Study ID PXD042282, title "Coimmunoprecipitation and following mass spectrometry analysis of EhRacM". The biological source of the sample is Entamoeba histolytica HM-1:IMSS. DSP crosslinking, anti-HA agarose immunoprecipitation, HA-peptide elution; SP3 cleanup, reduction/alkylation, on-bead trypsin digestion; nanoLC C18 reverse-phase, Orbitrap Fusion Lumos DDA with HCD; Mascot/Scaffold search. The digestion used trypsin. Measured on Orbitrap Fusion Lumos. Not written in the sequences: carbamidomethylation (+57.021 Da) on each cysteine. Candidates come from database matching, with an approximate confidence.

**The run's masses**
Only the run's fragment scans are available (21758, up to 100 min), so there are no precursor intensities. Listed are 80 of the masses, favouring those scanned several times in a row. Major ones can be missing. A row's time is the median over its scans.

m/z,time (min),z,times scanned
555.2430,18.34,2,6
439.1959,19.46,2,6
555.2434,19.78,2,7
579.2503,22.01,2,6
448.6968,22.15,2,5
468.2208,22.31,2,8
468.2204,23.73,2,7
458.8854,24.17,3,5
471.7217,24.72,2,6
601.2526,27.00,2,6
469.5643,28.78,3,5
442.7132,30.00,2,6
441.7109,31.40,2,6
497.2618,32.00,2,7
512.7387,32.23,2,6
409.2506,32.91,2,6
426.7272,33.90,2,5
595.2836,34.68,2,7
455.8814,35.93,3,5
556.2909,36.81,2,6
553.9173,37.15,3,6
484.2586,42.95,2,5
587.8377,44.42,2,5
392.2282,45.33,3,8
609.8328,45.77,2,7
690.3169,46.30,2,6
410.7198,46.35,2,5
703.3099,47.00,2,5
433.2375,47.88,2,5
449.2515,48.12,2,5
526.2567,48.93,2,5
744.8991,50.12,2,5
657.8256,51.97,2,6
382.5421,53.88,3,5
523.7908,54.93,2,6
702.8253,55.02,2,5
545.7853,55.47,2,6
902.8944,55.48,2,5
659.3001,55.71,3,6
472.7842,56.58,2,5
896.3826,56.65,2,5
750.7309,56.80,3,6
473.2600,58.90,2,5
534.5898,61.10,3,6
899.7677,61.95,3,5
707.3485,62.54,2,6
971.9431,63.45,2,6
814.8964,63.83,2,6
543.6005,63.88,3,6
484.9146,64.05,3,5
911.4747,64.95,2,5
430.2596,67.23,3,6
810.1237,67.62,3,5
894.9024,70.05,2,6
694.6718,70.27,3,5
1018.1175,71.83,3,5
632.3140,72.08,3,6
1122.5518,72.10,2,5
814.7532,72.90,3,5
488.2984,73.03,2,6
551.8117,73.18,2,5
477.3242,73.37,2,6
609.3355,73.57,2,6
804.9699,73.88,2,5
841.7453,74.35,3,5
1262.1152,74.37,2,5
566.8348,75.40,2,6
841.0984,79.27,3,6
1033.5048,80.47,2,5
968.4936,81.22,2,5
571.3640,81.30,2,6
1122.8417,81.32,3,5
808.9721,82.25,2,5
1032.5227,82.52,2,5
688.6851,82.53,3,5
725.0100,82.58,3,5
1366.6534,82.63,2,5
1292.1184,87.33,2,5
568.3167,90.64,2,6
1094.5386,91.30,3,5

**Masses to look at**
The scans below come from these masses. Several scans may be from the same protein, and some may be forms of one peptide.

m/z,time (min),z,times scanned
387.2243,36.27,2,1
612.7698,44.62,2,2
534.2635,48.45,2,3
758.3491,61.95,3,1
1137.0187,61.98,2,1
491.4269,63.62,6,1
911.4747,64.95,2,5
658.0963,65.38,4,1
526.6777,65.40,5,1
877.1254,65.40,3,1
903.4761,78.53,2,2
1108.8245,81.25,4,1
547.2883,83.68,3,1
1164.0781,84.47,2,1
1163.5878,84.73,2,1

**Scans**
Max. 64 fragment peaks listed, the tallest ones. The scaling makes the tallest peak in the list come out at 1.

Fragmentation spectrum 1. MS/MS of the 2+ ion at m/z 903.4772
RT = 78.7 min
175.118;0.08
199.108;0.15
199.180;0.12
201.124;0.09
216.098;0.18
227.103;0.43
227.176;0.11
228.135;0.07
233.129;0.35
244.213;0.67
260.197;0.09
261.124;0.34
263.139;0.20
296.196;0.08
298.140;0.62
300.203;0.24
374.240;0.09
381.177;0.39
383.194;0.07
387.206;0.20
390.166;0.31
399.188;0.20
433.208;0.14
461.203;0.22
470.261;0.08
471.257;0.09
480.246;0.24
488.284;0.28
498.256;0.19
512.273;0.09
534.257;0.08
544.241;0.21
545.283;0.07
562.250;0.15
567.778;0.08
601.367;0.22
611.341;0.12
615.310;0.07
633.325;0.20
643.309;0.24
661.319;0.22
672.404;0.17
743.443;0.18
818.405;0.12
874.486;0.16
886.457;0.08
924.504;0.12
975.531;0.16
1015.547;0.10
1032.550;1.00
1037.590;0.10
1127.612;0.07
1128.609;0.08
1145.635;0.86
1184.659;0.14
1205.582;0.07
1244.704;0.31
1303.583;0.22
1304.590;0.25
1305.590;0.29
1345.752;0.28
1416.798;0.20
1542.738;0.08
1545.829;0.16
Candidates:
1. YPEATVIGTMAALNNIK (high)
Source protein: Type A flavoprotein, putative (EHI_096710, B1N2F9)
Matched peaks: y2 (260.197), y3 (374.240), y4 (488.284), y5 (601.367), y6 (672.404), y7 (743.443), y8 (874.486), y9 (975.531), y10 (1032.550), y11 (1145.635), y12 (1244.704), y13 (1345.752), y14 (1416.798), y15 (1545.829), b2 (261.124), b3 (390.166), b4 (461.203), b5 (562.250), b6 (661.319), b12 (1205.582), y4-NH3 (471.257), y11-NH3 (1128.609), b5-H2O (544.241), b6-H2O (643.309), a2 (233.129), a4 (433.208), a5 (534.257), a6 (633.325), internal PE-CO (199.108), internal TV (201.124), internal PE (227.103), internal LN (228.135), internal PEA (298.140), internal MAAL (387.206), internal PEAT (399.188), internal PEATV (498.256), internal PEATVI (611.341)

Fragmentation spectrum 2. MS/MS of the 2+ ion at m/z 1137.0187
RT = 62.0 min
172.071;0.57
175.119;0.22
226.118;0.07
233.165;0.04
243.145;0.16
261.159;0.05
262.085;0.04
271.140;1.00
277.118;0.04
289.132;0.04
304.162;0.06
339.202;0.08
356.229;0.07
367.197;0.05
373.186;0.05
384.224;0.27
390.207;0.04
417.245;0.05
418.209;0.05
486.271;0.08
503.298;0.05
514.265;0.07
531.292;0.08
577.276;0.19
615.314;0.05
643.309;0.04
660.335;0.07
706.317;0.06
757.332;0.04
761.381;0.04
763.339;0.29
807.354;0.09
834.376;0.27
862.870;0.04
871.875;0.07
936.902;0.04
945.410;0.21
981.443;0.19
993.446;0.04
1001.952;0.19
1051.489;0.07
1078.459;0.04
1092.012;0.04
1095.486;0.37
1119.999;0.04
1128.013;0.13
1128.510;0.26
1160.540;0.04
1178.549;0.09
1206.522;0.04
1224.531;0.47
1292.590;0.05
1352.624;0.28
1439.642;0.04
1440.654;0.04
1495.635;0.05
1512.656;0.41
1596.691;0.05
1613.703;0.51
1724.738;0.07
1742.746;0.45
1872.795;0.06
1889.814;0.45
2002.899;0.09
Candidates:
1. GNVLFETCKENFAGECLER (high)
Source protein: Type A flavoprotein, putative (EHI_096710, B1N2F9)
Matched peaks: y1 (175.119), y2 (304.162), y3 (417.245), y4 (577.276), y5 (706.317), y6 (763.339), y7 (834.376), y8 (981.443), y9 (1095.486), y10 (1224.531), y11 (1352.624), y12 (1512.656), y13 (1613.703), y13^2+ (807.354), y14 (1742.746), y14^2+ (871.875), y15 (1889.814), y15^2+ (945.410), y16 (2002.899), y16^2+ (1001.952), y17^2+ (1051.489), b2 (172.071), b3 (271.140), b4 (384.224), b5 (531.292), b6 (660.335), b7 (761.381), b10 (1178.549), b11 (1292.590), y9-NH3 (1078.459), y10-H2O (1206.522), y12-NH3 (1495.635), y14-H2O (1724.738), y14-H2O^2+ (862.870), y15-NH3 (1872.795), y15-NH3^2+ (936.902), y16-NH3^2+ (993.446), b4-NH3 (367.197), b5-NH3 (514.265), b6-NH3 (643.309), b10-H2O (1160.540), a3 (243.145), a4 (356.229), a5 (503.298), precursor-H2O^2+ (1128.013), precursor-NH3^2+ (1128.510), internal LF-CO (233.165), internal LF (261.159), internal TC (262.085), internal FE (277.118), internal CK (289.132)

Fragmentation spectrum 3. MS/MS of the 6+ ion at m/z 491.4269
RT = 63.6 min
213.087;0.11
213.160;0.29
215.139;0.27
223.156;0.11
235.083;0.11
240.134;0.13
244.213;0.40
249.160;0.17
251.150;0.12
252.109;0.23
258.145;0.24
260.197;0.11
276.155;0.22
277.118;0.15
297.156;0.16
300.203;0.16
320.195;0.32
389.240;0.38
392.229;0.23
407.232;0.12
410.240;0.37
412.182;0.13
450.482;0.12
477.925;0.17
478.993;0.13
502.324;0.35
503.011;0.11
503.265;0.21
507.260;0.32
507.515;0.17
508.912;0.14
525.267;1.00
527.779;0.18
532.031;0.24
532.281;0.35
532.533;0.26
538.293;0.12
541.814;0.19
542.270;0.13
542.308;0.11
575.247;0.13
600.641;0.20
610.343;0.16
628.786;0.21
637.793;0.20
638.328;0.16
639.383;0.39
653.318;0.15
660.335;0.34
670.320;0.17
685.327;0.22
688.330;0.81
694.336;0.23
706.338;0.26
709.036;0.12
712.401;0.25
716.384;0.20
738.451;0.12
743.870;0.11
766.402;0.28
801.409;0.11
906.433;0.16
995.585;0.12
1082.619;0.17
Candidates:
1. EGKLDYIVLNHTEPDHSGSLVHILEK (fairly high)
Source protein: Type A flavoprotein, putative (EHI_096710, B1N2F9)
Matched peaks: y2 (276.155), y3 (389.240), y4 (502.324), y5 (639.383), y5^2+ (320.195), y6 (738.451), y9 (995.585), y10 (1082.619), y10^2+ (541.814), y11^2+ (610.343), y11^3+ (407.232), y13^2+ (716.384), y13^3+ (477.925), y17^3+ (638.328), y19^3+ (709.036), b6 (706.338), y2-H2O (258.145), b3-H2O (297.156), b4-H2O (410.240), b5-H2O (525.267), b6-H2O (688.330), b7-H2O (801.409), internal PD (213.087), internal IV (213.160), internal HI-CO (223.156), internal HI (251.150), internal NH (252.109)

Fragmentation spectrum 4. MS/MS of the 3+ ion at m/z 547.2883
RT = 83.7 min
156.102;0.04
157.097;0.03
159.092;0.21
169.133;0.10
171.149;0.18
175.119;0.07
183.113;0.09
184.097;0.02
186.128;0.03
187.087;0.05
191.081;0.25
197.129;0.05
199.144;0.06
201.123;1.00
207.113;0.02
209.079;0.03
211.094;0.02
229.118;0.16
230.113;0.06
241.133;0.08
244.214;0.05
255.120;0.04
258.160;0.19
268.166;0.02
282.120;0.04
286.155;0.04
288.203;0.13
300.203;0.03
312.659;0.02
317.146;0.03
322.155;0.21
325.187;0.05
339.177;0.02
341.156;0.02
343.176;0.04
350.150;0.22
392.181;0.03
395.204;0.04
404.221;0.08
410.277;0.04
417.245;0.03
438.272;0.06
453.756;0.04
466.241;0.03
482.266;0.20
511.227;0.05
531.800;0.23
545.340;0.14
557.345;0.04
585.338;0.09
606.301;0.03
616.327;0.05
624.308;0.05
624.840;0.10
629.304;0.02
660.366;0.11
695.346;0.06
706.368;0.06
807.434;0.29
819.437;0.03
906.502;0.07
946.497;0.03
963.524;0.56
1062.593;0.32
Candidates:
1. DLYWVGVFDKELR (high)
Source protein: Type A flavoprotein, putative (EHI_096710, B1N2F9)
Matched peaks: y1 (175.119), y2 (288.203), y3 (417.245), y4 (545.340), y5 (660.366), y6 (807.434), y6^2+ (404.221), y7 (906.502), y7^2+ (453.756), y8 (963.524), y8^2+ (482.266), y9 (1062.593), y9^2+ (531.800), y10^2+ (624.840), y11^2+ (706.368), b2 (229.118), b3 (392.181), y8-NH3 (946.497), y10-NH3^2+ (616.327), a2 (201.123), internal VG (157.097), internal WV-CO (258.160), internal WV (286.155), internal YW-CO (322.155), internal WVG (343.176), internal YW (350.150), imm. W (159.092)

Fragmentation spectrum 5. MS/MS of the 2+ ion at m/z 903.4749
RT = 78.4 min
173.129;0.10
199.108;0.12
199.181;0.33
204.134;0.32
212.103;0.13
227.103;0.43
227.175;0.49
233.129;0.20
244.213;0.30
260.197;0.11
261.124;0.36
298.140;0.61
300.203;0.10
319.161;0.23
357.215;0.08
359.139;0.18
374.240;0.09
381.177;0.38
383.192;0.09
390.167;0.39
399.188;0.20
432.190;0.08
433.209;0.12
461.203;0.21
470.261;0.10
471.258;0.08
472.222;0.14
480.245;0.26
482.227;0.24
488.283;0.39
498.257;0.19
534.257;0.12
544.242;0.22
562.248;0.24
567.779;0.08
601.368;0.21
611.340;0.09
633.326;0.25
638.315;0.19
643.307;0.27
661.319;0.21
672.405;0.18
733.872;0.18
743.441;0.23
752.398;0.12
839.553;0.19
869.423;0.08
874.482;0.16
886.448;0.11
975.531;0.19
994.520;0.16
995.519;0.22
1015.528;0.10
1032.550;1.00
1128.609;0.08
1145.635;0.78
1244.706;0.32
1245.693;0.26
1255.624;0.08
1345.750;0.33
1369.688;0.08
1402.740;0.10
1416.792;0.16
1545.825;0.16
The same precursor as scan 1 and at about the same time. Shared peaks include that scan's y8, y9, y10, y11, y12, y13, y14 and y15.
Candidates:
1. YPEATVIGTMAALNNIK (high)
Source protein: Type A flavoprotein, putative (EHI_096710, B1N2F9)
Matched peaks: y2 (260.197), y3 (374.240), y4 (488.283), y5 (601.368), y6 (672.405), y7 (743.441), y8 (874.482), y9 (975.531), y10 (1032.550), y11 (1145.635), y12 (1244.706), y13 (1345.750), y14 (1416.792), y15 (1545.825), b2 (261.124), b3 (390.167), b4 (461.203), b5 (562.248), b6 (661.319), y3-NH3 (357.215), y4-NH3 (471.258), y10-NH3 (1015.528), y11-NH3 (1128.609), b5-H2O (544.242), b6-H2O (643.307), a2 (233.129), a4 (433.209), a5 (534.257), a6 (633.326), internal PE-CO (199.108), internal PE (227.103), internal PEA (298.140), internal PEAT (399.188), internal PEATV (498.257), internal PEATVI (611.340)

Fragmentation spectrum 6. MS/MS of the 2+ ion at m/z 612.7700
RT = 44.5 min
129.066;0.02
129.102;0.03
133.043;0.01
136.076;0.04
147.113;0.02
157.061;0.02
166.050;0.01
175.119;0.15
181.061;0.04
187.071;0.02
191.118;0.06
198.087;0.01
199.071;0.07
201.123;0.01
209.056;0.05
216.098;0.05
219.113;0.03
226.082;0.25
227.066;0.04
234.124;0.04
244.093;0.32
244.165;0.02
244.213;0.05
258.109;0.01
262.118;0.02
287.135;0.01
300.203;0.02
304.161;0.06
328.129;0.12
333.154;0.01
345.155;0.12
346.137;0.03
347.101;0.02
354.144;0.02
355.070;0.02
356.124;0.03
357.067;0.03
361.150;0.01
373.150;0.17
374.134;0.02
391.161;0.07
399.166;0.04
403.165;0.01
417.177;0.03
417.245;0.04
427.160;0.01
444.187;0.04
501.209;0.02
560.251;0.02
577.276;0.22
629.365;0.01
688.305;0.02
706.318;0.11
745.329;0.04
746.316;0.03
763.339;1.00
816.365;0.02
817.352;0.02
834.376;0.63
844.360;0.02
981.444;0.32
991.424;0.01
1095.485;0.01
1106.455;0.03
Against scan 2, the neutral mass is about 1048.50 Da lighter. The peaks in common include scan 2's y2, y3, y4, y5, y6, y7, y8 and y9. Moved by the same mass: that scan's b11 to 244.093 (b2 here).
Candidates:
1. ENFAGECLER (high)
Source protein: Type A flavoprotein, putative (EHI_096710, B1N2F9)
Matched peaks: y1 (175.119), y2 (304.161), y3 (417.245), y4 (577.276), y5 (706.318), y6 (763.339), y7 (834.376), y8 (981.444), y9 (1095.485), b2 (244.093), b3 (391.161), y2-NH3 (287.135), y4-NH3 (560.251), y5-H2O (688.305), y6-H2O (745.329), y6-NH3 (746.316), y7-H2O (816.365), y7-NH3 (817.352), b2-H2O (226.082), b2-NH3 (227.066), b3-H2O (373.150), b3-NH3 (374.134), b4-H2O (444.187), b5-H2O (501.209), a2 (216.098), internal AG (129.066), internal GE (187.071), internal FA-CO (191.118), internal FA (219.113), internal NF-CO (234.124), internal AGE (258.109), internal NF (262.118), internal NFA (333.154), internal GEC (347.101), internal ECL (403.165), imm. C(cam) (133.043)

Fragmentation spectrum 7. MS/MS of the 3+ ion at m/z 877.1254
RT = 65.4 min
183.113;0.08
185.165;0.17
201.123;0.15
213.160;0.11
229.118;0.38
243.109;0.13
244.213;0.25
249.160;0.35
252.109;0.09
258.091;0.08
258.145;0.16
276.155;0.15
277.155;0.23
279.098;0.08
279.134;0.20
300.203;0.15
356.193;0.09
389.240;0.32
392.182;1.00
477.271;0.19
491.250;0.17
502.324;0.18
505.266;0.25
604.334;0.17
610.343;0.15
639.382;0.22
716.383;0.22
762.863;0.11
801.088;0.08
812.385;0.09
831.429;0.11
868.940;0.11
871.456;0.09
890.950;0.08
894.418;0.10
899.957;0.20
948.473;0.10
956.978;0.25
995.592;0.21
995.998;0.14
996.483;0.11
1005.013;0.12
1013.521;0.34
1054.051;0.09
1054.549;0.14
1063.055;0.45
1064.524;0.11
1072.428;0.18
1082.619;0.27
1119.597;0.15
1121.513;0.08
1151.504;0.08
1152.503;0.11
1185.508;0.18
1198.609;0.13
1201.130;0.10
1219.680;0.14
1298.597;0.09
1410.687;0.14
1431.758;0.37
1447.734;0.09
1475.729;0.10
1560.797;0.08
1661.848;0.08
Against scan 3, the neutral mass is about 314.16 Da lighter. The peaks in common include that scan's y2, y3, y4, y5, y9, y10, y11^2+ and y13^2+. Moved by the same mass: scan 3's b6 to 392.182 (b3 here).
Candidates:
1. LDYIVLNHTEPDHSGSLVHILEK (high)
Source protein: Type A flavoprotein, putative (EHI_096710, B1N2F9)
Matched peaks: y2 (276.155), y3 (389.240), y4 (502.324), y5 (639.382), y9 (995.592), y10 (1082.619), y11 (1219.680), y11^2+ (610.343), y13 (1431.758), y13^2+ (716.383), y14 (1560.797), y15 (1661.848), y15^2+ (831.429), y16^2+ (899.957), y17^2+ (956.978), y18^2+ (1013.521), y19^2+ (1063.055), y20^2+ (1119.597), y21^2+ (1201.130), y21^3+ (801.088), b2 (229.118), b3 (392.182), b4 (505.266), b5 (604.334), b10 (1198.609), b12 (1410.687), b18^2+ (995.998), b19^2+ (1064.524), y2-H2O (258.145), y16-H2O^2+ (890.950), y17-NH3^2+ (948.473), y18-NH3^2+ (1005.013), y19-H2O^2+ (1054.051), y19-NH3^2+ (1054.549), a2 (201.123), a4 (477.271), precursor-NH3^3+ (871.456), internal IV-CO (185.165), internal IV (213.160), internal YI-CO (249.160), internal NH (252.109), internal YI (277.155), internal DY (279.098), internal DYIV (491.250)

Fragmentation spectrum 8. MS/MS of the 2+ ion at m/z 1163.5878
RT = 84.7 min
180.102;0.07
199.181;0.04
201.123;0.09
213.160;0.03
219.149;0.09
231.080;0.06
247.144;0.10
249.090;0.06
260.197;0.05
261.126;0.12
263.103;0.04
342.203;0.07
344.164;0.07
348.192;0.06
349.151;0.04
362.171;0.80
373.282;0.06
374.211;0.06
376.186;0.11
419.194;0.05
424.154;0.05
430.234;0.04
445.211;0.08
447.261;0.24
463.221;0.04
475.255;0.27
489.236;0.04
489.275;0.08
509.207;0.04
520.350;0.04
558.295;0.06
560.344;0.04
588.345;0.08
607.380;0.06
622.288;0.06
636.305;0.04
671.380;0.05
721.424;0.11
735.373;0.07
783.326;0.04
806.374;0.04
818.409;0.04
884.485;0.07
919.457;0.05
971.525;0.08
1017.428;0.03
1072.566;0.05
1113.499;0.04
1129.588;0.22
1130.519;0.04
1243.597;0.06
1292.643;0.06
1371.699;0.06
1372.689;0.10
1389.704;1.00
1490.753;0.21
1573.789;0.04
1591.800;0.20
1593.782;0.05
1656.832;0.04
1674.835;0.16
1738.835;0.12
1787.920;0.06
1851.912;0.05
Candidates:
1. VFDIIM(ox)TTPYGTSYNSFLLK (high)
Source protein: Type A flavoprotein, putative (EHI_096710, B1N2F9)
Matched peaks: y2 (260.197), y3 (373.282), y4 (520.350), y5 (607.380), y6 (721.424), y7 (884.485), y8 (971.525), y9 (1072.566), y10 (1129.588), y11 (1292.643), y12 (1389.704), y13 (1490.753), y14 (1591.800), y15 (1738.835), y16 (1851.912), b2 (247.144), b3 (362.171), b4 (475.255), b6 (735.373), y12-H2O (1371.699), y12-NH3 (1372.689), y14-H2O (1573.789), y15-CH4SO (1674.835), y16-CH4SO (1787.920), b3-H2O (344.164), b6-CH4SO (671.380), b7-H2O (818.409), b8-H2O (919.457), a2 (219.149), a4 (447.261), internal M(ox)T-H2O (231.080), internal M(ox)T (249.090), internal IM(ox) (261.126), internal FD (263.103), internal DII (342.203), internal SFL (348.192), internal NSF (349.151), internal IIM(ox) (374.211), internal FDI (376.186), internal TPYG (419.194), internal IM(ox)TT (463.221), internal DIIM(ox) (489.236)

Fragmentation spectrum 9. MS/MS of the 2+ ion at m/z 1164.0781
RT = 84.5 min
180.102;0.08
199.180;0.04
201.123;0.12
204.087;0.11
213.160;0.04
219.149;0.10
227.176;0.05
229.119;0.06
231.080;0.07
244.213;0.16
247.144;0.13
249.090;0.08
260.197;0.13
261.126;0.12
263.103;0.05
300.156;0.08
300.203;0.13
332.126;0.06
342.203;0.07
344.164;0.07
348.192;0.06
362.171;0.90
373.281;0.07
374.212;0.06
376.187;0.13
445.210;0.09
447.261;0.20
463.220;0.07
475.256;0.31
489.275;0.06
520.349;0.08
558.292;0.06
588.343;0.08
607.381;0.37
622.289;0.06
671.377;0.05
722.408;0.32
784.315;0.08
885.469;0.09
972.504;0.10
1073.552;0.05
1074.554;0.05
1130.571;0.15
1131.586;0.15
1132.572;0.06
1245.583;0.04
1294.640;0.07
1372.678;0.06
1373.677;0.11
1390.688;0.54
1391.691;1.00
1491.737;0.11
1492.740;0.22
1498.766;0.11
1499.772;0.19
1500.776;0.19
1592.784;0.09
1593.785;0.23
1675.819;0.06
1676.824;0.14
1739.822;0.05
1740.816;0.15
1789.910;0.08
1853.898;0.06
Against scan 8, this peptide measures about 0.98 Da heavier. The peaks in common include scan 8's b2, b3, b4, y2, y3, y4 and y5. Moved by the same mass: that scan's y6 to 722.408, y7 to 885.469, y8 to 972.504, y9 to 1073.552, y10 to 1130.571.
Candidates:
1. VFDIIM(ox)TTPYGTSYN(deam)SFLLK (high)
Source protein: Type A flavoprotein, putative (EHI_096710, B1N2F9)
Matched peaks: y2 (260.197), y3 (373.281), y4 (520.349), y5 (607.381), y6 (722.408), y7 (885.469), y8 (972.504), y9 (1073.552), y10 (1130.571), y12 (1390.688), y13 (1491.737), y14 (1592.784), y15 (1739.822), b2 (247.144), b3 (362.171), b4 (475.256), b5 (588.343), y12-H2O (1372.678), y15-CH4SO (1675.819), b3-H2O (344.164), b6-CH4SO (671.377), a2 (219.149), a4 (447.261), internal II-CO (199.180), internal DI-CO (201.123), internal II (227.176), internal DI (229.119), internal M(ox)T-H2O (231.080), internal M(ox)T (249.090), internal IM(ox) (261.126), internal FD (263.103), internal TTP (300.156), internal DII (342.203), internal SFL (348.192), internal IIM(ox) (374.212), internal FDI (376.187), internal IM(ox)TT (463.220), internal FDII (489.275), y9 iso1 (1074.554)

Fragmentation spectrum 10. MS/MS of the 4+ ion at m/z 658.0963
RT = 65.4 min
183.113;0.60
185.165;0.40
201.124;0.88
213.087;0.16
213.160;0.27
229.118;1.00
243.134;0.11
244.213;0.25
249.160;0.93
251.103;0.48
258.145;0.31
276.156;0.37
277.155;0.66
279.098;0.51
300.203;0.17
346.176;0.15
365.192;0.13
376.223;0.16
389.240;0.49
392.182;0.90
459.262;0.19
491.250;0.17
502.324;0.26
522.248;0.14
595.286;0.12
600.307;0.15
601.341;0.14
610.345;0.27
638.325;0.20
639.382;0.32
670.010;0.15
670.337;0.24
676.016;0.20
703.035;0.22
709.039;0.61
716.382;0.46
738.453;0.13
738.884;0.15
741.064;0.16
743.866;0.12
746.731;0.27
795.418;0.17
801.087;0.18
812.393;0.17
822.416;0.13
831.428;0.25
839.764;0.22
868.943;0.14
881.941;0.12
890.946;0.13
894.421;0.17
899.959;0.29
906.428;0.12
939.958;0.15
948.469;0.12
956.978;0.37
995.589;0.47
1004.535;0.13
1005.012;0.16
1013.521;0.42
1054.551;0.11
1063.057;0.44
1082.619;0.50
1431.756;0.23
The same neutral mass as scan 7, at another charge and at about the same time. The peaks in common include that scan's y13, y13^2+, y15^2+, y16^2+, y17^2+, y18^2+, y19^2+ and y21^3+.
Candidates:
1. LDYIVLNHTEPDHSGSLVHILEK (high)
Source protein: Type A flavoprotein, putative (EHI_096710, B1N2F9)
Matched peaks: y2 (276.156), y3 (389.240), y4 (502.324), y5 (639.382), y6 (738.453), y9 (995.589), y10 (1082.619), y11^2+ (610.345), y13 (1431.756), y13^2+ (716.382), y15^2+ (831.428), y16^2+ (899.959), y16^3+ (600.307), y17^2+ (956.978), y17^3+ (638.325), y18^2+ (1013.521), y18^3+ (676.016), y19^2+ (1063.057), y19^3+ (709.039), y20^3+ (746.731), y21^3+ (801.087), b2 (229.118), b3 (392.182), y2-H2O (258.145), y11-H2O^2+ (601.341), y15-H2O^2+ (822.416), y16-H2O^2+ (890.946), y17-NH3^2+ (948.469), y18-NH3^2+ (1005.012), y19-NH3^2+ (1054.551), a2 (201.124), internal IV-CO (185.165), internal PD (213.087), internal IV (213.160), internal LE (243.134), internal YI-CO (249.160), internal DY-CO (251.103), internal YI (277.155), internal DY (279.098), internal LNH (365.192), internal YIV (376.223), internal DYIV (491.250)

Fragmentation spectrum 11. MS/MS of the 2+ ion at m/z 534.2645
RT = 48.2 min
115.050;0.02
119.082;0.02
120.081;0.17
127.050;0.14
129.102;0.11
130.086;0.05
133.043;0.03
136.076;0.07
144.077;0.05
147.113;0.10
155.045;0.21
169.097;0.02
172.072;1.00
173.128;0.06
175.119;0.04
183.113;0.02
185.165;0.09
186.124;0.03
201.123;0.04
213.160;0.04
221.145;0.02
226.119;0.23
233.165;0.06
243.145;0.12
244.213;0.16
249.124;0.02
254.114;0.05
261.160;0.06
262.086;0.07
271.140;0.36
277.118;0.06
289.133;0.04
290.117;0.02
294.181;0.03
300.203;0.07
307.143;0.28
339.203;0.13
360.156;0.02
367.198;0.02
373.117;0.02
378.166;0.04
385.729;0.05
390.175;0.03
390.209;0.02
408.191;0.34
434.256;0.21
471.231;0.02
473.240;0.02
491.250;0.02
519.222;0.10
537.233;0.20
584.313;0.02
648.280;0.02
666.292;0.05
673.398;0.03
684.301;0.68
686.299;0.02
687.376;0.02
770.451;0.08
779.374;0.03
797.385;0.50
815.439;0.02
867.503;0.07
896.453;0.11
Relative to scan 2, this peptide measures about 1205.51 Da lighter. Recurring here: that scan's b2 and b3. Moved by the same mass: that scan's y11 to 147.113 (y1 here), y12 to 307.143 (y2 here), y13 to 408.191 (y3 here), y14 to 537.233 (y4 here), y15 to 684.301 (y5 here).
Candidates:
1. GNVLFETCK (high)
Source protein: Type A flavoprotein, putative (EHI_096710, B1N2F9)
Matched peaks: y1 (147.113), y2 (307.143), y3 (408.191), y4 (537.233), y5 (684.301), y6 (797.385), y7 (896.453), b2 (172.072), b3 (271.140), y1-H2O (129.102), y1-NH3 (130.086), y2-H2O (289.133), y2-NH3 (290.117), y4-H2O (519.222), y5-H2O (666.292), y6-H2O (779.374), b2-NH3 (155.045), b3-NH3 (254.114), b4-NH3 (367.198), a2 (144.077), a3 (243.145), internal VL-CO (185.165), internal VL (213.160), internal LF-CO (233.165), internal FE-CO (249.124), internal LF (261.160), internal TC (262.086), internal FE (277.118), internal FET-H2O (360.156), internal FET (378.166), internal LFET (491.250), imm. F (120.081), imm. C(cam) (133.043)

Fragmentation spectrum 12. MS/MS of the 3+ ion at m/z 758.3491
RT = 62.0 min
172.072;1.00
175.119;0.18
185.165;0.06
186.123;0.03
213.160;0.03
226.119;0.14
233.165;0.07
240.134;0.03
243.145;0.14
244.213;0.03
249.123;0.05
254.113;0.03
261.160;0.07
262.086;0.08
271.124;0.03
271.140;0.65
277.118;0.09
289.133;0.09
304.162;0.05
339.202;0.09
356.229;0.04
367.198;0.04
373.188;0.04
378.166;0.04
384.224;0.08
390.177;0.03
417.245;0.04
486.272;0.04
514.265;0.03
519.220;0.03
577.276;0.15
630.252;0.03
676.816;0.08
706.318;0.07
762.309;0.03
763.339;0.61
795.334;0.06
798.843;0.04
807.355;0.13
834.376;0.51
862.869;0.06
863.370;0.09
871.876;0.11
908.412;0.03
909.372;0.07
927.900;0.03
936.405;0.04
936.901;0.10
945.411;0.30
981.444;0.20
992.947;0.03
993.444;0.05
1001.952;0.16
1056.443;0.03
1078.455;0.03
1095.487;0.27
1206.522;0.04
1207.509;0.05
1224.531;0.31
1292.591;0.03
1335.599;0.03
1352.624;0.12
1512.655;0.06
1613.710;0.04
The same neutral mass as scan 2, at another charge and at about the same time. Shared peaks include that scan's y10, y11, y12, y13, y13^2+, y14^2+, y15^2+ and y16^2+.
Candidates:
1. GNVLFETCKENFAGECLER (high)
Source protein: Type A flavoprotein, putative (EHI_096710, B1N2F9)
Matched peaks: y1 (175.119), y2 (304.162), y3 (417.245), y4 (577.276), y5 (706.318), y6 (763.339), y7 (834.376), y8 (981.444), y9 (1095.487), y10 (1224.531), y11 (1352.624), y11^2+ (676.816), y12 (1512.655), y13 (1613.710), y13^2+ (807.355), y14^2+ (871.876), y15^2+ (945.411), y16^2+ (1001.952), b2 (172.072), b3 (271.140), b4 (384.224), b11 (1292.591), y9-NH3 (1078.455), y10-H2O (1206.522), y10-NH3 (1207.509), y11-NH3 (1335.599), y13-NH3^2+ (798.843), y14-H2O^2+ (862.869), y14-NH3^2+ (863.370), y15-H2O^2+ (936.405), y15-NH3^2+ (936.901), y16-H2O^2+ (992.947), y16-NH3^2+ (993.444), b3-NH3 (254.113), b4-NH3 (367.198), b5-NH3 (514.265), a3 (243.145), a4 (356.229), internal VL-CO (185.165), internal VL (213.160), internal LF-CO (233.165), internal FE-CO (249.123), internal LF (261.160), internal TC (262.086), internal FE (277.118), internal CK (289.133), internal FET (378.166), internal TCK (390.177), internal ETCK (519.220)

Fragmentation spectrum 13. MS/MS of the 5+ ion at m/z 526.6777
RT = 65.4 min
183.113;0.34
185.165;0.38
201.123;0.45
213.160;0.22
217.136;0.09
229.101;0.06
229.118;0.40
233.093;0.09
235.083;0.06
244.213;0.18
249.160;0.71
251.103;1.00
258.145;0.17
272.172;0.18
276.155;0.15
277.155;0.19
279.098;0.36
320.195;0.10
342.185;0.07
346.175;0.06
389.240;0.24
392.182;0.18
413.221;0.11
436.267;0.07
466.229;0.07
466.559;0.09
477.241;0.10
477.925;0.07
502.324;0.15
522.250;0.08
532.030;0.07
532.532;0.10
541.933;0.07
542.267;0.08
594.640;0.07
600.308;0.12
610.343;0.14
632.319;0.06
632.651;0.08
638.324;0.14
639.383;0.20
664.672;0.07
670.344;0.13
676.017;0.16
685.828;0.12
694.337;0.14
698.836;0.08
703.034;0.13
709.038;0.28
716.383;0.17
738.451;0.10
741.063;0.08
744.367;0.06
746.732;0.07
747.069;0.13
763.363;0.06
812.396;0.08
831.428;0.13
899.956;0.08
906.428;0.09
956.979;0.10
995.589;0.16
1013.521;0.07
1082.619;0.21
The same neutral mass as scan 7, at another charge and at about the same time. The peaks in common include scan 7's y9, y10, y11^2+, y13^2+, y15^2+, y16^2+, y17^2+ and y18^2+.
Candidates:
1. LDYIVLNHTEPDHSGSLVHILEK (high)
Source protein: Type A flavoprotein, putative (EHI_096710, B1N2F9)
Matched peaks: y2 (276.155), y3 (389.240), y4 (502.324), y5 (639.383), y5^2+ (320.195), y6 (738.451), y9 (995.589), y10 (1082.619), y11^2+ (610.343), y13^2+ (716.383), y13^3+ (477.925), y15^2+ (831.428), y16^2+ (899.956), y16^3+ (600.308), y17^2+ (956.979), y17^3+ (638.324), y18^2+ (1013.521), y18^3+ (676.017), y19^3+ (709.038), y20^3+ (746.732), b2 (229.118), b3 (392.182), y2-H2O (258.145), a2 (201.123), y20^3+ iso1 (747.069)

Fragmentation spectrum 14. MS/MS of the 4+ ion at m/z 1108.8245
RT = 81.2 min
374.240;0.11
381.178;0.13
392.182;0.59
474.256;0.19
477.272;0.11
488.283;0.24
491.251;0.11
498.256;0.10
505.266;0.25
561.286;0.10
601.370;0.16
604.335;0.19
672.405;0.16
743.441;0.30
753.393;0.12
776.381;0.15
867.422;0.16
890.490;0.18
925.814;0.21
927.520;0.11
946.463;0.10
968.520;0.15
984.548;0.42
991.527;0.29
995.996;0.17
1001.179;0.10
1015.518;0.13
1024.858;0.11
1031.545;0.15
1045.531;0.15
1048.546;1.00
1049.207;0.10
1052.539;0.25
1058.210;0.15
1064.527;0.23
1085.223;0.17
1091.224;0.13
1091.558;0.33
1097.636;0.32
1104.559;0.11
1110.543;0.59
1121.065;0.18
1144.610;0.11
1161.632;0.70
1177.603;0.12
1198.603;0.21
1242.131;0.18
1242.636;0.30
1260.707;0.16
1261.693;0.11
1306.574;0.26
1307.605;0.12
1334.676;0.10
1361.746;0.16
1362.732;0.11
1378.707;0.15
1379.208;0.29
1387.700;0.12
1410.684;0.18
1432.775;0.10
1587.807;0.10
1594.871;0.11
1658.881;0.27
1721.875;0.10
Against scan 7, the neutral mass is about 1802.91 Da heavier. Shared peaks include that scan's b3, b4, b5, b10, b12, b18^2+ and b19^2+.
Candidates:
1. LDYIVLNHTEPDHSGSLVHILEKYPEATVIGTM(ox)AALNNIK (high)
Source protein: Type A flavoprotein, putative (EHI_096710, B1N2F9)
Matched peaks: y3 (374.240), y4 (488.283), y5 (601.370), y6 (672.405), y7 (743.441), y9 (991.527), y10 (1048.546), y11 (1161.632), y12 (1260.707), y13 (1361.746), y14 (1432.775), y16 (1658.881), b3 (392.182), b4 (505.266), b5 (604.335), b8 (968.520), b10 (1198.603), b12 (1410.684), b17^2+ (946.463), b18^2+ (995.996), b19^2+ (1064.527), b20^2+ (1121.065), b21^2+ (1177.603), b22^2+ (1242.131), b24^2+ (1387.700), b28^3+ (1058.210), b29^3+ (1091.224), y9-CH4SO (927.520), y10-CH4SO (984.548), y11-CH4SO (1097.636), y11-NH3 (1144.610), y16-CH4SO (1594.871), y25-NH3^2+ (1362.732), b9-NH3 (1052.539), b24-H2O^2+ (1378.707), b24-NH3^2+ (1379.208), a4 (477.272), internal DYIV (491.251), internal PEATV (498.256), b29^3+ iso1 (1091.558), b22^2+ iso1 (1242.636)

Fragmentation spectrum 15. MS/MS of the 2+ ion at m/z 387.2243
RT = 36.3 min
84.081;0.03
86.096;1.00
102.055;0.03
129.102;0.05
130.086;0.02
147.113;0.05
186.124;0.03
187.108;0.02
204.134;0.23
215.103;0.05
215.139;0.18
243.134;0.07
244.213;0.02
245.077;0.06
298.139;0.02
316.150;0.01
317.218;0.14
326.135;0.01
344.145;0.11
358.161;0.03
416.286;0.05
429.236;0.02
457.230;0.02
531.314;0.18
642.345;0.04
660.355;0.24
Candidates:
1. IEDVIGK (high)
Source protein: Type A flavoprotein, putative (EHI_096710, B1N2F9)
Matched peaks: y1 (147.113), y2 (204.134), y3 (317.218), y4 (416.286), y5 (531.314), y6 (660.355), b2 (243.134), b3 (358.161), b4 (457.230), y1-H2O (129.102), y1-NH3 (130.086), y2-H2O (186.124), y2-NH3 (187.108), y6-H2O (642.345), a2 (215.139), a4 (429.236), internal DV (215.103), internal ED (245.077), internal EDV-H2O (326.135), internal EDV (344.145), imm. K-NH3 (84.081), imm. L/I (86.096), imm. E (102.055)

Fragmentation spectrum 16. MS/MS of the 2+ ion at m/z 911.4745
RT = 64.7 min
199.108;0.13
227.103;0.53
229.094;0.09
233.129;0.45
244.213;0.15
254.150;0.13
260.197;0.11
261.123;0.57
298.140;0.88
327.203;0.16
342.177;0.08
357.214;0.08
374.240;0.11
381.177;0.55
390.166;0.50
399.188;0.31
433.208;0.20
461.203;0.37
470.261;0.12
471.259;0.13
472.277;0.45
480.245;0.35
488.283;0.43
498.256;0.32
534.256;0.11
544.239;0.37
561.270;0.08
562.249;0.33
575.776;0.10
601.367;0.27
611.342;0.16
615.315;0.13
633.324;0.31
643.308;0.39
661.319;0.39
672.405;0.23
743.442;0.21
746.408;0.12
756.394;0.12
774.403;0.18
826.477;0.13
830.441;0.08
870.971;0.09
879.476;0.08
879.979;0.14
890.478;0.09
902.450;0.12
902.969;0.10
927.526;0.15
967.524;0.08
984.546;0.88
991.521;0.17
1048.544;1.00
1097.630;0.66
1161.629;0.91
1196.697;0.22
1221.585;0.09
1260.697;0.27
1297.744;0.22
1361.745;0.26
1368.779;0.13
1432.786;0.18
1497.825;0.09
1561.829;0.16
Against scan 1, this peptide measures about 15.99 Da heavier. The peaks in common include that scan's b5, b6, y2, y3, y4, y5, y6 and y7. Moved by the same mass: that scan's b12 to 1221.585, y8 to 890.478, y9 to 991.521, y10 to 1048.544, y11 to 1161.629.
Candidates:
1. YPEATVIGTM(ox)AALNNIK (high)
Source protein: Type A flavoprotein, putative (EHI_096710, B1N2F9)
Matched peaks: y2 (260.197), y3 (374.240), y4 (488.283), y5 (601.367), y6 (672.405), y7 (743.442), y8 (890.478), y9 (991.521), y10 (1048.544), y11 (1161.629), y12 (1260.697), y13 (1361.745), y14 (1432.786), y15 (1561.829), b2 (261.123), b3 (390.166), b4 (461.203), b5 (562.249), b6 (661.319), b7 (774.403), b12 (1221.585), y3-NH3 (357.214), y4-NH3 (471.259), y8-CH4SO (826.477), y9-CH4SO (927.526), y10-CH4SO (984.546), y11-CH4SO (1097.630), y12-CH4SO (1196.697), y13-CH4SO (1297.744), y14-CH4SO (1368.779), y15-CH4SO (1497.825), b5-H2O (544.239), b6-H2O (643.308), b7-H2O (756.394), a2 (233.129), a4 (433.208), a5 (534.256), a6 (633.324), a7 (746.408), precursor-CH4SO^2+ (879.476), precursor-NH3^2+ (902.969), internal PE-CO (199.108), internal PE (227.103), internal NN (229.094), internal PEA (298.140), internal LNN (342.177), internal PEAT (399.188), internal PEATV (498.256), internal PEATVI (611.342), precursor-CH4SO^2+ iso1 (879.979)

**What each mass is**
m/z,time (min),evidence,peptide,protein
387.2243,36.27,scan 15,IEDVIGK,"Type A flavoprotein, putative (B1N2F9)"
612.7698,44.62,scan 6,ENFAGECLER,"Type A flavoprotein, putative (B1N2F9)"
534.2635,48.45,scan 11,GNVLFETCK,"Type A flavoprotein, putative (B1N2F9)"
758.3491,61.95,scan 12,GNVLFETCKENFAGECLER,"Type A flavoprotein, putative (B1N2F9)"
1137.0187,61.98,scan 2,GNVLFETCKENFAGECLER,"Type A flavoprotein, putative (B1N2F9)"
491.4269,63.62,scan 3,EGKLDYIVLNHTEPDHSGSLVHILEK,"Type A flavoprotein, putative (B1N2F9)"
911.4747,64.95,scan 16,YPEATVIGTM(ox)AALNNIK,"Type A flavoprotein, putative (B1N2F9)"
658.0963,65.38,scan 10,LDYIVLNHTEPDHSGSLVHILEK,"Type A flavoprotein, putative (B1N2F9)"
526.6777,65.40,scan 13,LDYIVLNHTEPDHSGSLVHILEK,"Type A flavoprotein, putative (B1N2F9)"
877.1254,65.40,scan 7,LDYIVLNHTEPDHSGSLVHILEK,"Type A flavoprotein, putative (B1N2F9)"
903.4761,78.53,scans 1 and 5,YPEATVIGTMAALNNIK,"Type A flavoprotein, putative (B1N2F9)"
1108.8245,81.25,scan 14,LDYIVLNHTEPDHSGSLVHILEKYPEATVIGTM(ox)AALNNIK,"Type A flavoprotein, putative (B1N2F9)"
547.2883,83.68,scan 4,DLYWVGVFDKELR,"Type A flavoprotein, putative (B1N2F9)"
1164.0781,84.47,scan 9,VFDIIM(ox)TTPYGTSYN(deam)SFLLK,"Type A flavoprotein, putative (B1N2F9)"
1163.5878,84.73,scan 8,VFDIIM(ox)TTPYGTSYNSFLLK,"Type A flavoprotein, putative (B1N2F9)"

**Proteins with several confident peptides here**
- Scans 1, 2, 3, 4, 5, 6, 7, 8, 9, 10, 11, 12, 13, 14, 15 and 16: 10 peptides of Type A flavoprotein, putative (EHI_096710, B1N2F9). These scans cover residues 9-41 and 45-113 of its 406 residues.